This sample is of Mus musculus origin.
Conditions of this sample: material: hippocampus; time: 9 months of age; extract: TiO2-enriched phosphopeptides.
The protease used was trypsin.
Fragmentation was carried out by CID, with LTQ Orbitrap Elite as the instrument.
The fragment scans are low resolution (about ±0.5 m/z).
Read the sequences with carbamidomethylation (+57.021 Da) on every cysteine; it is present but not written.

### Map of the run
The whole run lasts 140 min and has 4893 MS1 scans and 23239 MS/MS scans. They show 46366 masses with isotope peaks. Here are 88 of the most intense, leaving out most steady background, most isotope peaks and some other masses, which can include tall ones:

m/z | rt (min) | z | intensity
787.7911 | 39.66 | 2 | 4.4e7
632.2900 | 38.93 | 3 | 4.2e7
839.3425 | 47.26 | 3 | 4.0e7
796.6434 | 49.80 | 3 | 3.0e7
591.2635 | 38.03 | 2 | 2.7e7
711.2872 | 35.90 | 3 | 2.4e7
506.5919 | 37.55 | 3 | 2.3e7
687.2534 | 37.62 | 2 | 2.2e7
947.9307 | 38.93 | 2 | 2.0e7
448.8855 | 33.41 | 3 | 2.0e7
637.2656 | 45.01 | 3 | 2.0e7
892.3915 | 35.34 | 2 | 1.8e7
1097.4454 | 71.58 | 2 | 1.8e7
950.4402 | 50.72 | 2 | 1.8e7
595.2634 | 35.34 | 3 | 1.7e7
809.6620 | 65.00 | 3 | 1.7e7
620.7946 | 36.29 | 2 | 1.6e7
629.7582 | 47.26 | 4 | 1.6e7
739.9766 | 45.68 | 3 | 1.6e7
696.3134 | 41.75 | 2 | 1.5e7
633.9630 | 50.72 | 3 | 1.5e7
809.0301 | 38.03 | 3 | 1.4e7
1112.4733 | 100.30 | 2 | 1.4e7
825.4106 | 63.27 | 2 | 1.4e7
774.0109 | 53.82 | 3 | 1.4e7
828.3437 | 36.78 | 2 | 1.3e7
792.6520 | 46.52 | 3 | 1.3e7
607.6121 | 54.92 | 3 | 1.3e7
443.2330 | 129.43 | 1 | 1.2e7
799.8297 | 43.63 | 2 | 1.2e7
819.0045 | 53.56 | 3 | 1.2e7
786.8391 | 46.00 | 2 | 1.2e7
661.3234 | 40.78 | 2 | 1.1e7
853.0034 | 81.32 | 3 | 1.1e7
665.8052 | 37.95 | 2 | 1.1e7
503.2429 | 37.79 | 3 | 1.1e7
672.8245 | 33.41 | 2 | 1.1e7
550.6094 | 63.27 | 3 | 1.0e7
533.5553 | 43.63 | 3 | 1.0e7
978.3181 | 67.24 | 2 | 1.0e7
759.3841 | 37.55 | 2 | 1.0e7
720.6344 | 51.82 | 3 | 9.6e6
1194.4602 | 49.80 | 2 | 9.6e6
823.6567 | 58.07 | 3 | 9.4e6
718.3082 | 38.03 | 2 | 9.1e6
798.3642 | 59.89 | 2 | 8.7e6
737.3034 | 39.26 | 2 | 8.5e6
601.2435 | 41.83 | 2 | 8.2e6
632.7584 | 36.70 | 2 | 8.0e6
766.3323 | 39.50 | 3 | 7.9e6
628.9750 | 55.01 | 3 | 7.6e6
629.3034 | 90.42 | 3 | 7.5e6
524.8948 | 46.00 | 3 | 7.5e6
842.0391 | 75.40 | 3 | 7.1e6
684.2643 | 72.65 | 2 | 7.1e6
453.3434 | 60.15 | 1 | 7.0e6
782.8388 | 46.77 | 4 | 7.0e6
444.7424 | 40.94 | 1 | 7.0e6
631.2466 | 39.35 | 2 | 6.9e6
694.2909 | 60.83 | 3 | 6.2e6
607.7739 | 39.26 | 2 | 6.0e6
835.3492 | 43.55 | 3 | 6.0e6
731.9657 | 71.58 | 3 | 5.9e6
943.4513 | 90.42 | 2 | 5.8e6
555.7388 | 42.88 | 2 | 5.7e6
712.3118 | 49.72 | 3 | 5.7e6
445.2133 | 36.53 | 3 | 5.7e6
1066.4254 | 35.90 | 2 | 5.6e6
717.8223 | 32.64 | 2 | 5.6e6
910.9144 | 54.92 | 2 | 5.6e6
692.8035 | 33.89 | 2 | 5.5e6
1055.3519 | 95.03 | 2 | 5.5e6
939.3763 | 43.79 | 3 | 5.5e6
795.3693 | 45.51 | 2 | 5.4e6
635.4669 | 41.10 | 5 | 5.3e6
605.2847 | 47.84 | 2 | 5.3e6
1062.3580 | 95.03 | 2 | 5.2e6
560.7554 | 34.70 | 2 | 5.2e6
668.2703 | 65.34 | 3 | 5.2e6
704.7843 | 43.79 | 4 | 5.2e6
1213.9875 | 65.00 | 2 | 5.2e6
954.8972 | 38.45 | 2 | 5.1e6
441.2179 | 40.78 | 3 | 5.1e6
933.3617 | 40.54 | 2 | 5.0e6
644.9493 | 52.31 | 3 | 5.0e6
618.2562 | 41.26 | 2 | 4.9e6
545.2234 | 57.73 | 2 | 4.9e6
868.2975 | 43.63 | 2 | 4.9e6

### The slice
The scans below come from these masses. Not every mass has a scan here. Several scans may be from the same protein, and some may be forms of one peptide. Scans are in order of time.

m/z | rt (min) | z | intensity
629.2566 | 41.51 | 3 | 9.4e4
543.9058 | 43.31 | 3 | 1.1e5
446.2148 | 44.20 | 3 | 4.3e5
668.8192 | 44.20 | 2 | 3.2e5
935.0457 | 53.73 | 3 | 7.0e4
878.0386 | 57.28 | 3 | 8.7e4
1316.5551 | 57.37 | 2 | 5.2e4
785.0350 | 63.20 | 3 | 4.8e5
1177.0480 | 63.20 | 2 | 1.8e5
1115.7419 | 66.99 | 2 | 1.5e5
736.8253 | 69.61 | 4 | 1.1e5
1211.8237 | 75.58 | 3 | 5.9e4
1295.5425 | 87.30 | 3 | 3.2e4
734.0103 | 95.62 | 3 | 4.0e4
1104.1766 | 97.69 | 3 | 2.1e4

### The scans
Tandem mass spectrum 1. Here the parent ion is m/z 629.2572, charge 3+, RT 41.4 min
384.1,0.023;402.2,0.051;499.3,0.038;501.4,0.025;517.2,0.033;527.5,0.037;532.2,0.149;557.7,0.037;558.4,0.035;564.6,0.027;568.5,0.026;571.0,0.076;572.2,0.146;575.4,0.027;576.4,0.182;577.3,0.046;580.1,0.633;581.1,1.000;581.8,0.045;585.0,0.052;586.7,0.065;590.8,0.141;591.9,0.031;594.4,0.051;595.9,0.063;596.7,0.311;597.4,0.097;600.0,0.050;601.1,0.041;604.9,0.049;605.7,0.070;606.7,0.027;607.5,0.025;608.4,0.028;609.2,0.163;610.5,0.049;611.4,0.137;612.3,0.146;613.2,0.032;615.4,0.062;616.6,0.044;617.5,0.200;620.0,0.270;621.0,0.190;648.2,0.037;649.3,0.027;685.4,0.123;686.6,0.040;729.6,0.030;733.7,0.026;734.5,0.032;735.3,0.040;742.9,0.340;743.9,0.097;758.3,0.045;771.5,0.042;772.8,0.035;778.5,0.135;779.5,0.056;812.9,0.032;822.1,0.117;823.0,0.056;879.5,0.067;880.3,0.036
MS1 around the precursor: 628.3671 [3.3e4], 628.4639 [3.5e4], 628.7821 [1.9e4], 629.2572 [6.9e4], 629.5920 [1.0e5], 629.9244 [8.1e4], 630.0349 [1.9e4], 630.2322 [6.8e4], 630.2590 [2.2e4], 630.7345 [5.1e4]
Peak identities:
y9^2: 576.4
y10^2 +S: 620.0
y11^2 +M: 685.4
y12^2 +D: 742.9
y13^2 +A: 778.5
y14^2 +S: 822.1
b5: 402.2
b6 +D: 517.2
b7 +M: 648.2
b8 +S: 735.3
b12-H3PO4^2: 609.2
precursor-H3PO4^3: 596.7
Top hit: AGDSADMSPCRS(ph)PTTPR
Probability correct: 50%
Other candidates: AGDSADMSPCRSPTT(ph)PR [35%]; AGDSADMSPCRSPT(ph)TPR [10%]
Localization is not certain.

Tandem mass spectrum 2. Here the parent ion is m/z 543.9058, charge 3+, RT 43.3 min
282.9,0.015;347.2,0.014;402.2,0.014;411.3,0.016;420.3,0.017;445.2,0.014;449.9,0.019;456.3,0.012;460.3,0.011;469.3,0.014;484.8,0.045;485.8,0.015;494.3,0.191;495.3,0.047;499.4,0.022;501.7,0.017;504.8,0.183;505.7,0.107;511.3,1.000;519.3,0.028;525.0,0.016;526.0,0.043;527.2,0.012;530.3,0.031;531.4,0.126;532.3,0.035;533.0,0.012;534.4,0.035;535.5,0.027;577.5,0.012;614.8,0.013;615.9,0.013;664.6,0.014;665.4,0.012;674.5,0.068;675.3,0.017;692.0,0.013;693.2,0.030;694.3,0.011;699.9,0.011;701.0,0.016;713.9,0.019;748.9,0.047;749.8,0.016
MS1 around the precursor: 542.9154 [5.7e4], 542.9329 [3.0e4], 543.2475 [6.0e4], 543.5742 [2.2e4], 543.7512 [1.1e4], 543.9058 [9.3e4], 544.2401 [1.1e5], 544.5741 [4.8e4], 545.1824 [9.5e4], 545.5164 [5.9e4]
Peak identities:
y4: 530.3
y5 +Y: 693.2
y8^2 +ESQ: 519.3
y11^2 +PGR: 674.5
y12-H2O^2: 748.9
precursor-H3PO4^3: 511.3
y5+i: 694.3
Top hit: DS(ph)PGRESQYQNLR
Probability correct: 99%

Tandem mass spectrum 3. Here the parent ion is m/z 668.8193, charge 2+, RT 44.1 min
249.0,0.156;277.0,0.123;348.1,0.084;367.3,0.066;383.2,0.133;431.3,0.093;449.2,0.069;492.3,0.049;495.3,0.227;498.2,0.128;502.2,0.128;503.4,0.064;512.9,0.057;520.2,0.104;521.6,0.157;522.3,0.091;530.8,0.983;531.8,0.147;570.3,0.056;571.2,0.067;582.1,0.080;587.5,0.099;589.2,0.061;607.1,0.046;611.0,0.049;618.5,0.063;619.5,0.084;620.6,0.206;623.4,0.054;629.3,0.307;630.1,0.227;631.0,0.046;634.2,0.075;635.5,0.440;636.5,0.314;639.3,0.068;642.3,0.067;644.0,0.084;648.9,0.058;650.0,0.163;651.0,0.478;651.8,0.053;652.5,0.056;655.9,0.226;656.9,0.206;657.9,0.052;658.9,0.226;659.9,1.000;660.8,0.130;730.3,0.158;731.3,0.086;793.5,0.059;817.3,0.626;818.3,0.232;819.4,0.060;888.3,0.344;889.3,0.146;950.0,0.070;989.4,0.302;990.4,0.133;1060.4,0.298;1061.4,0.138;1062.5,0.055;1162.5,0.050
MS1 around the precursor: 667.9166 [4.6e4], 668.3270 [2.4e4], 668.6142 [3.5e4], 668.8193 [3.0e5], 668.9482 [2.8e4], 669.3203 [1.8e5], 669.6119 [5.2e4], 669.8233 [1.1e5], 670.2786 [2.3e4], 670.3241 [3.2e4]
Peak identities:
y3 +HAR: 383.2
y4 +D: 498.2
y5 +M: 629.3
y6 +T: 730.3
y7 +S: 817.3
y8 +A: 888.3
y9 +T: 989.4
y9^2: 495.3
y10 +A: 1060.4
y10^2: 530.8
y11^2 +L: 587.5
b2 +YL: 277.0
b3 +A: 348.1
b4 +T: 449.2
b5 +A: 520.2
b11: 1162.5
b4-H2O: 431.3
b5-H2O: 502.2
b6-H2O: 589.2
a2: 249.0
a5: 492.3
precursor-H2O^2: 659.9
y6+i: 731.3
y7+i: 818.3
y8+i: 889.3
y9+i: 990.4
y10+i: 1061.4
Top hit: YLATASTMDHAR
Probability correct: 99%

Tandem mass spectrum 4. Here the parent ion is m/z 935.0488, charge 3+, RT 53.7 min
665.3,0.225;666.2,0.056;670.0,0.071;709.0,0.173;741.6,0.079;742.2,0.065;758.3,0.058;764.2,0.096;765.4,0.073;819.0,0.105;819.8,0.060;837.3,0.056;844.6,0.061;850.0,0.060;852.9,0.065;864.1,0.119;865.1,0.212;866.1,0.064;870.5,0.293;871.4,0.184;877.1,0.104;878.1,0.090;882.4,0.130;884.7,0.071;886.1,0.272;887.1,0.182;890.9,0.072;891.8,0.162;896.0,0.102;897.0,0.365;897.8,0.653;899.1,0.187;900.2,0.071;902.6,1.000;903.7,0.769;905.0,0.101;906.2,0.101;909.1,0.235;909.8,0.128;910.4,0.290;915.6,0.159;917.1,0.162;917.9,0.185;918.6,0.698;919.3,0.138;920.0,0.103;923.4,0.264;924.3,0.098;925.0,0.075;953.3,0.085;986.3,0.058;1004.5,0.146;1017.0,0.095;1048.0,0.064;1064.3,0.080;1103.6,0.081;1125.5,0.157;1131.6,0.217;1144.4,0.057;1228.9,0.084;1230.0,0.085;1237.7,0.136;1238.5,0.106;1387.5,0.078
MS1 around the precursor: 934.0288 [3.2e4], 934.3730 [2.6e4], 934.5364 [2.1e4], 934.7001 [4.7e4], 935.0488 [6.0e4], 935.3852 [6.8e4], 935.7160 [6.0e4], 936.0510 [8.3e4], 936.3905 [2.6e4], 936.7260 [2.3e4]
Peak identities:
y11^2: 665.3
y12^2 +S: 709.0
y16^2: 909.8
y17^2 +S: 953.3
y18^2 +Q: 1017.0
y22^2: 1237.7
b9: 986.3
b11 +SA: 1144.4
b13 +EN: 1387.5
b8-NH3: 882.4
precursor-H3PO4^3: 902.6
Top hit: SLEPESQQSSAENSPSDGES(ph)SQTWR
Probability correct: 30%
Other candidates: SLEPESQQSSAENSPSDGESSQT(ph)WR [20%]; SLEPESQQSSAENSPSDGESS(ph)QTWR [20%]; SLEPESQQSSAENS(ph)PSDGESSQTWR [10%]; another sequence or form [20%]
Localization is not certain.

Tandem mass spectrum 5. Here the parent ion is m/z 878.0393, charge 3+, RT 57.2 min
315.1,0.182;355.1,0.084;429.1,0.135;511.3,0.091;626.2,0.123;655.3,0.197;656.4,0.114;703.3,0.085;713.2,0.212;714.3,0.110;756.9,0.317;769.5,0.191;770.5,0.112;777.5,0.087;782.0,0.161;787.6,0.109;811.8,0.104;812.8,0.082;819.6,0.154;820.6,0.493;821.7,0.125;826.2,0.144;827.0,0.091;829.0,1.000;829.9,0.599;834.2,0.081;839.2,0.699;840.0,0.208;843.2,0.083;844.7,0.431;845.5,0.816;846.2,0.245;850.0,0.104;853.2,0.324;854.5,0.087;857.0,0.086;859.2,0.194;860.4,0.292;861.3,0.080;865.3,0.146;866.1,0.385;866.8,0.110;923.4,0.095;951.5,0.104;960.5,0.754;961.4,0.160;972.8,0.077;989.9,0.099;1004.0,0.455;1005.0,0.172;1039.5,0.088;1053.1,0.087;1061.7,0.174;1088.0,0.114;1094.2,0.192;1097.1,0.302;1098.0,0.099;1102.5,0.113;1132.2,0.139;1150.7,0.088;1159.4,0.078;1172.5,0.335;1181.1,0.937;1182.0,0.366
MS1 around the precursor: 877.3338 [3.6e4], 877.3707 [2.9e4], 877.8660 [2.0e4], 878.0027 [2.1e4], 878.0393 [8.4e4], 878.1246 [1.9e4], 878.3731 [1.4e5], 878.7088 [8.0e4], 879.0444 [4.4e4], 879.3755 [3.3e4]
Peak identities:
y3 +PAK: 315.1
y4 +N: 429.1
y6 +PE: 655.3
y18^2: 960.5
y19^2 +S: 1004.0
y20^2 +D: 1061.7
y21^2 +A: 1097.1
y23^2 +PA: 1181.1
b6: 511.3
b7 +D: 626.2
b8 +S: 713.2
b22^2: 1102.5
y21-H2O^2: 1088.0
b18-H2O^2: 923.4
y15^2 or b17-H3PO4^2: 826.2
y22^2 or y23-H3PO4^2: 1132.2
precursor-H3PO4^3: 845.5
b8+i: 714.3
Top hit: SALPAADSPGNLEDS(ph)DQDGGPENPAK
Probability correct: 95%

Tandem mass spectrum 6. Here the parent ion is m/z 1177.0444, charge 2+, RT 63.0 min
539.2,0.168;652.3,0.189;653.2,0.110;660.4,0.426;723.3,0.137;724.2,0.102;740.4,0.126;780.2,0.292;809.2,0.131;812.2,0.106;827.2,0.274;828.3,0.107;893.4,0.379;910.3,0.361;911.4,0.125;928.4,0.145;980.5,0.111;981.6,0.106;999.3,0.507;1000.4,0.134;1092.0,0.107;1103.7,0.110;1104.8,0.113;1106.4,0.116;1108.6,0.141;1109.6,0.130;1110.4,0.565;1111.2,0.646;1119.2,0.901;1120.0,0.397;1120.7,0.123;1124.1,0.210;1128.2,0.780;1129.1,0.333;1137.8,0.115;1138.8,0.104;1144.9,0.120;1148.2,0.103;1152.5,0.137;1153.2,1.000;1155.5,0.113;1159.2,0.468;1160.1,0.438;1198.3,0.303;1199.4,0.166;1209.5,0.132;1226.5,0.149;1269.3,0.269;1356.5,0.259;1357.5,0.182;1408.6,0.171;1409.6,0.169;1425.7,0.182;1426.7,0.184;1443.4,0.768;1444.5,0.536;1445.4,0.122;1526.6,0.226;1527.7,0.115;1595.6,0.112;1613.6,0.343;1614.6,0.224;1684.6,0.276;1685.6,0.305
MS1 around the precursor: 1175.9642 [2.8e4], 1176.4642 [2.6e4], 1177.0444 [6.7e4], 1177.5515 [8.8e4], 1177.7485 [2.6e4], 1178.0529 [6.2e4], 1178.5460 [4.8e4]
Peak identities:
y6: 660.4
y7 +S(ph): 827.2
y8 +T: 928.4
y9 +A: 999.3
y11 +AQ: 1198.3
y12 +A: 1269.3
y13 +S: 1356.5
y14 +S: 1443.4
y16 +GI: 1613.6
y17 +A: 1684.6
b7: 740.4
b9 +GI: 910.3
b12 +SSA: 1155.5
b13 +A: 1226.5
b15 +QA: 1425.7
b16 +T: 1526.6
y7-H2O: 809.2
b5-NH3: 539.2
b6-NH3: 652.3
b7-NH3: 723.3
b8-NH3: 780.2
b9-NH3: 893.4
b10-NH3: 980.5
b13-NH3: 1209.5
b15-NH3: 1408.6
b17-H3PO4 or y16-H2O: 1595.6
precursor-H3PO4^2: 1128.2
y7+i: 828.3
b9+i: 911.4
y9+i: 1000.4
y11+i: 1199.4
y13+i: 1357.5
b15-NH3+i: 1409.6
b15+i: 1426.7
y14+i: 1444.5
b16+i: 1527.7
y16+i: 1614.6
y17+i: 1685.6
Top hit: QVQEAIAGISSAAQATS(ph)PTDEAK
Probability correct: 99%

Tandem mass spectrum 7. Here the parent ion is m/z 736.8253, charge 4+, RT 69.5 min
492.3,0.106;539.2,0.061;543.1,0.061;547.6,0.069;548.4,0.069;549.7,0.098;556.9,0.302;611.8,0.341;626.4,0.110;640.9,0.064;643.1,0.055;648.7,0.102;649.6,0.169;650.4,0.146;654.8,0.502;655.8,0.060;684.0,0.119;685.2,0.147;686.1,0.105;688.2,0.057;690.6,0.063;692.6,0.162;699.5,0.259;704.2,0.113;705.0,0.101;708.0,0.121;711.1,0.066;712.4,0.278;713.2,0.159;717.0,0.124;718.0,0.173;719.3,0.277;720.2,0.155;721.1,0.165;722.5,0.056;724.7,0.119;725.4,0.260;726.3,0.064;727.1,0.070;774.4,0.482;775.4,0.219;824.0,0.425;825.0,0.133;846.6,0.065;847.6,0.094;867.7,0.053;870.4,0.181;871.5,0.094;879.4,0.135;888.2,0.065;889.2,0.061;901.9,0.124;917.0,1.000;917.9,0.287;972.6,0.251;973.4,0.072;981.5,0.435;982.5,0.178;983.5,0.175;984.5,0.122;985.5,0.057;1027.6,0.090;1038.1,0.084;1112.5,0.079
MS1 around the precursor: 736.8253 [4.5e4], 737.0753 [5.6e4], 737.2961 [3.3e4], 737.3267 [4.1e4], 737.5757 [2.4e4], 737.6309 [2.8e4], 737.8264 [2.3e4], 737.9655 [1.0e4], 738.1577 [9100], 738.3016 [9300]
Peak identities:
y10^2: 626.4
y11^2 +D: 684.0
y12^2 +T(ph): 774.4
y13^2 +V: 824.0
y14^2 +E: 888.2
y15^2 +G: 917.0
y15^3: 611.8
y16^2 +E: 981.5
y16^3: 654.8
y17^2 +L: 1038.1
y17^3: 692.6
y23^3: 901.9
b8: 870.4
b9^2 +L: 492.3
b10 +E: 1112.5
b10^2: 556.9
b13^2 +GEV: 699.5
b15^2 +T(ph)D: 847.6
y12-H3PO4^2: 725.4
precursor-H3PO4^4: 712.4
b8+i: 871.5
Top hit: KLPSESDLLEGEVT(ph)DEDEEAEMSRR
Probability correct: 80%
Other candidates: KLPSESDLLEGEVTDEDEEAEMS(ph)RR [10%]
Localization is not certain.

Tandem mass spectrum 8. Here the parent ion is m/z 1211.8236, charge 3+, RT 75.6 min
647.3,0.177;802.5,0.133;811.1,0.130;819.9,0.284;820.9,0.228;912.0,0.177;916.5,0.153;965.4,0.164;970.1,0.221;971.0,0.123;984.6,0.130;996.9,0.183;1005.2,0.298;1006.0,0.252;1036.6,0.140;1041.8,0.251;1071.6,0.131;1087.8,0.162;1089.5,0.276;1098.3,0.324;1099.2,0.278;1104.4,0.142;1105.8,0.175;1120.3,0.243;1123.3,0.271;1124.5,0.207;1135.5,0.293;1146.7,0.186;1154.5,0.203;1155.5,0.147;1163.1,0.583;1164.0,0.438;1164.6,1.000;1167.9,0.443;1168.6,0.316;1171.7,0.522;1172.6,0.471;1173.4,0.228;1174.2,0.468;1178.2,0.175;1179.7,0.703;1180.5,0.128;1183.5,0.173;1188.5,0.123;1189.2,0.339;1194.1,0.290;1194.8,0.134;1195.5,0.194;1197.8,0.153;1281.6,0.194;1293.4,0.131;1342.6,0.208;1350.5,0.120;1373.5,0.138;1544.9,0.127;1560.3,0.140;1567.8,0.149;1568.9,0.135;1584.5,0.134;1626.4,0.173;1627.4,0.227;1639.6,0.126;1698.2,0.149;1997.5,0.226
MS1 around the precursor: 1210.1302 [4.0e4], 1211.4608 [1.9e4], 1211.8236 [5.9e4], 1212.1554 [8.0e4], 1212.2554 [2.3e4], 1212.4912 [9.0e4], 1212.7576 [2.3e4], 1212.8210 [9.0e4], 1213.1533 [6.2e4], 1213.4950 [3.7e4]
Peak identities:
y9: 965.4
y10 +A: 1036.6
y11 +S: 1123.3
y13 +GT: 1281.6
b11: 1293.4
b14 +FGE: 1626.4
b20^2: 1120.3
b11-H3PO4: 1195.5
b12-H3PO4: 1342.6
b21-H2O^2: 1167.9
b26-H3PO4^2: 1350.5
Top hit: LSQTAS(ph)EDS(ph)DVFGEADAIQNNGTSAEDTAVTDSK
Probability correct: 20%
Other candidates: LS(ph)QTAS(ph)EDSDVFGEADAIQNNGTSAEDTAVTDSK [20%]; LS(ph)QTASEDS(ph)DVFGEADAIQNNGTSAEDTAVTDSK [20%]; LSQT(ph)ASEDS(ph)DVFGEADAIQNNGTSAEDTAVTDSK [10%]; another sequence or form [30%]
Localization is not certain.

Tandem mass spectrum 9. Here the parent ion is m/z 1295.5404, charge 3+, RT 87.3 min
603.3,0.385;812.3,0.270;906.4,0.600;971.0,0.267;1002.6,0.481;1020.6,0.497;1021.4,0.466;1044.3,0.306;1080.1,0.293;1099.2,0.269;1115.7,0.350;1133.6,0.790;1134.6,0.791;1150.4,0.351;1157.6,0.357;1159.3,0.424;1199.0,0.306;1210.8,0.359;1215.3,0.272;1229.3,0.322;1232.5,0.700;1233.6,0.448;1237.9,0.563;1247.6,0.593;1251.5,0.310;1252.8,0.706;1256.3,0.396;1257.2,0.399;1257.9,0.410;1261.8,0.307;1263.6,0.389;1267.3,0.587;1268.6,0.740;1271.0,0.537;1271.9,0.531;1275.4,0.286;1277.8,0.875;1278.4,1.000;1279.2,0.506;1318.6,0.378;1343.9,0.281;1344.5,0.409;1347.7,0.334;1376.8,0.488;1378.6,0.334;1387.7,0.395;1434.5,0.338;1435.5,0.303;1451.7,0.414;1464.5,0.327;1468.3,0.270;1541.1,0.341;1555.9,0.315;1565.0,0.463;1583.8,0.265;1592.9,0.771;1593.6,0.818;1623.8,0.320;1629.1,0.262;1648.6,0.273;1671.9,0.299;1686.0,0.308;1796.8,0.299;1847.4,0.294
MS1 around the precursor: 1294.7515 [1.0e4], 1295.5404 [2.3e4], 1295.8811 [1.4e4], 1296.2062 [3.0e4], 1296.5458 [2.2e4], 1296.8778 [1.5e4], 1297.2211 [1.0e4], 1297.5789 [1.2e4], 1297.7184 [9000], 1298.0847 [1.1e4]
Peak identities:
y8: 906.4
y9 +N: 1020.6
y10 +L: 1133.6
y11 +V: 1232.5
y12 +D: 1347.7
y15^2 +STS: 812.3
y19^2: 1044.3
y21^2 +DD: 1159.3
y23^2 +SA: 1237.9
y25^2 +NP: 1343.9
y27^2 +ES: 1451.7
y30^2 +GPQ: 1592.9
y32^2 +DA: 1686.0
b26^2: 1376.8
b12-H3PO4: 1215.3
y30-H2O^2 or b30^2: 1583.8
y11+i: 1233.6
Top hit: S(ph)MSEDAGPQESNPSADDFTSESTSDVLNTSLETVTR
Probability correct: 25%
Other candidates: SMS(ph)EDAGPQESNPSADDFTSESTSDVLNTSLETVTR [25%]; SMSEDAGPQESNPS(ph)ADDFTSESTSDVLNTSLETVTR [10%]; SMSEDAGPQESNPSADDFTS(ph)ESTSDVLNTSLETVTR [10%]; another sequence or form [30%]
Localization is not certain.

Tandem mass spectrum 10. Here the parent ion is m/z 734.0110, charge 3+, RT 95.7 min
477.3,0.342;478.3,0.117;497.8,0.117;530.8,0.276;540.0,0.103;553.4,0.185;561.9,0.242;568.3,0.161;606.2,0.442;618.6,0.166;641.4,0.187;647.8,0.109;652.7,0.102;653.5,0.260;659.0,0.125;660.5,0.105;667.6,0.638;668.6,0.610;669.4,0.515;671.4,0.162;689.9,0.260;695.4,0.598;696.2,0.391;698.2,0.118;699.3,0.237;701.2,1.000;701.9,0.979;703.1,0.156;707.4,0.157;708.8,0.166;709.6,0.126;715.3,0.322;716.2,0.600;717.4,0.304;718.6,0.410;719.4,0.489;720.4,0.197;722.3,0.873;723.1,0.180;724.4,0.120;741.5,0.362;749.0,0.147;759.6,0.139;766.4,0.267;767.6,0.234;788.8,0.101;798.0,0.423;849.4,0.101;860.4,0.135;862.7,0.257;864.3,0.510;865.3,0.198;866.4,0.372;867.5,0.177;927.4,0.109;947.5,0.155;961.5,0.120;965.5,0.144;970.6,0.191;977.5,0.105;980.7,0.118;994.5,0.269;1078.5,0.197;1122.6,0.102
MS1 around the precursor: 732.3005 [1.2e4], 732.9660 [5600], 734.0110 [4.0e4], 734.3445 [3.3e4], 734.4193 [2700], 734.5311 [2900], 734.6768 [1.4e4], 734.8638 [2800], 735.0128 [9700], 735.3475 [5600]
Peak identities:
y4: 477.3
y5 +E: 606.2
y6 +L: 719.4
y7 +F: 866.4
y8 +Q: 994.5
y8^2: 497.8
y9 +Q: 1122.6
y9^2: 561.9
y12^2 +VTL: 718.6
b9: 864.3
b10 +T: 965.5
b11 +L: 1078.5
b11^2: 540.0
b14^2 +QQF: 741.5
b15^2 +L: 798.0
b16^2 +E: 862.7
b18^2 +ES: 970.6
y7-NH3: 849.4
b7-H3PO4: 568.3
b9-H3PO4: 766.4
b13-H2O^2: 659.0
b15-H3PO4^2: 749.0
b18-H2O^2: 961.5
precursor-H3PO4^3: 701.2
y4+i: 478.3
y6+i: 720.4
b9+i: 865.3
Top hit: AGS(ph)PGSEVVTLQQFLEESNK
Probability correct: 80%
Other candidates: AGSPGS(ph)EVVTLQQFLEESNK [20%]
Localization is not certain.

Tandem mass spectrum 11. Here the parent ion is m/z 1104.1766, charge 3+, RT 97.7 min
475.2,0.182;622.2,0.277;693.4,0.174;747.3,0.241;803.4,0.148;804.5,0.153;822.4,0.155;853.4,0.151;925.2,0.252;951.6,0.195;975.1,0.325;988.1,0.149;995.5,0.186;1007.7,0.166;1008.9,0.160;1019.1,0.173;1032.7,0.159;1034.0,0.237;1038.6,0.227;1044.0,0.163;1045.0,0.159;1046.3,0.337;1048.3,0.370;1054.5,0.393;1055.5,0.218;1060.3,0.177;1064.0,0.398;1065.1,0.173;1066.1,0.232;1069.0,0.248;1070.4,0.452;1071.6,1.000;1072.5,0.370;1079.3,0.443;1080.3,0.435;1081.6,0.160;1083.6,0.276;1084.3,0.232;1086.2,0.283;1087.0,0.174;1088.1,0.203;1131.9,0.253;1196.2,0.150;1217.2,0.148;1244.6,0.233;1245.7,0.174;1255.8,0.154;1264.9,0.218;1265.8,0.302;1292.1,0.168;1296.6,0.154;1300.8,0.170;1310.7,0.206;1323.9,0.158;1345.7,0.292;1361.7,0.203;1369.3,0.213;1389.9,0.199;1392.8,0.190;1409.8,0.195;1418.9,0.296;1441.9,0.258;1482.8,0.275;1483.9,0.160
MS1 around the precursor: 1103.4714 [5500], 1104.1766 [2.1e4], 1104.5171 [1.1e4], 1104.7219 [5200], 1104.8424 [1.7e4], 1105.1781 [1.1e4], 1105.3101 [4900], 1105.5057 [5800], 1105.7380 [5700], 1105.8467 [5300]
Peak identities:
y4: 475.2
y5 +F: 622.2
y6 +A: 693.4
y7 +E: 822.4
y14^2: 853.4
y17^2 +TFI: 1034.0
y18^2 +V: 1083.6
y21^2 +GLP: 1217.2
y22^2 +P: 1265.8
y25^2 +PVR: 1441.9
b10: 1048.3
b12 +PV: 1244.6
b13 +T: 1345.7
b15^2 +FI: 803.4
b18^2 +DEV: 975.1
b19^2 +D: 1032.7
b25^2: 1418.9
b26^2 +Q: 1482.8
b22-H3PO4^2: 1196.2
y19^2 or b21-H3PO4^2: 1131.9
y25-H3PO4^2 or y24^2: 1392.8
precursor-H3PO4^3: 1071.6
b12+i: 1245.7
Top hit: NGQEPVRPGLPVTFIDEVDS(ph)EEEAFQEAK
Probability correct: 98%

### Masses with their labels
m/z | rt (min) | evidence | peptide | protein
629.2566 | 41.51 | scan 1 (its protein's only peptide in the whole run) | AGDSADMSPCRS(ph)PTTPR (site uncertain) | Rasgrf2 (rests on one peptide)
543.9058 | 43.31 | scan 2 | DS(ph)PGRESQYQNLR | Iqsec2
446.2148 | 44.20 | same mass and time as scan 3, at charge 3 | YLATASTMDHAR | Mbp
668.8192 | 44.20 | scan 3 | YLATASTMDHAR | Mbp
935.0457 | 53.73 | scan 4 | SLEPESQQSSAENSPSDGES(ph)SQTWR (only a guess) | Hid1, if the peptide is right
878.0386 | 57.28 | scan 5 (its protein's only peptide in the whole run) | SALPAADSPGNLEDS(ph)DQDGGPENPAK | Pnma8a (rests on one peptide)
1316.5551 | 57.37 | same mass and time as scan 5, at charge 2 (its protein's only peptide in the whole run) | SALPAADSPGNLEDS(ph)DQDGGPENPAK | Pnma8a (rests on one peptide)
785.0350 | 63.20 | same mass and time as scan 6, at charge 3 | QVQEAIAGISSAAQATS(ph)PTDEAK | Ctnna2
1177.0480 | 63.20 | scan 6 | QVQEAIAGISSAAQATS(ph)PTDEAK | Ctnna2
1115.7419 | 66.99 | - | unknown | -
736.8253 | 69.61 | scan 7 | KLPSESDLLEGEVT(ph)DEDEEAEMSRR (site uncertain) | Plcl1
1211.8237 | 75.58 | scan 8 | LSQTAS(ph)EDS(ph)DVFGEADAIQNNGTSAEDTAVTDSK (only a guess) | Mbp, if the peptide is right
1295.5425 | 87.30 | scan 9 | S(ph)MSEDAGPQESNPSADDFTSESTSDVLNTSLETVTR (only a guess) | Avl9, if the peptide is right
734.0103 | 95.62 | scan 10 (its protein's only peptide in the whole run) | AGS(ph)PGSEVVTLQQFLEESNK (site uncertain) | Ccdc88a (rests on one peptide)
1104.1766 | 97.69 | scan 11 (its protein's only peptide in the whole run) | NGQEPVRPGLPVTFIDEVDS(ph)EEEAFQEAK | Tprn (rests on one peptide)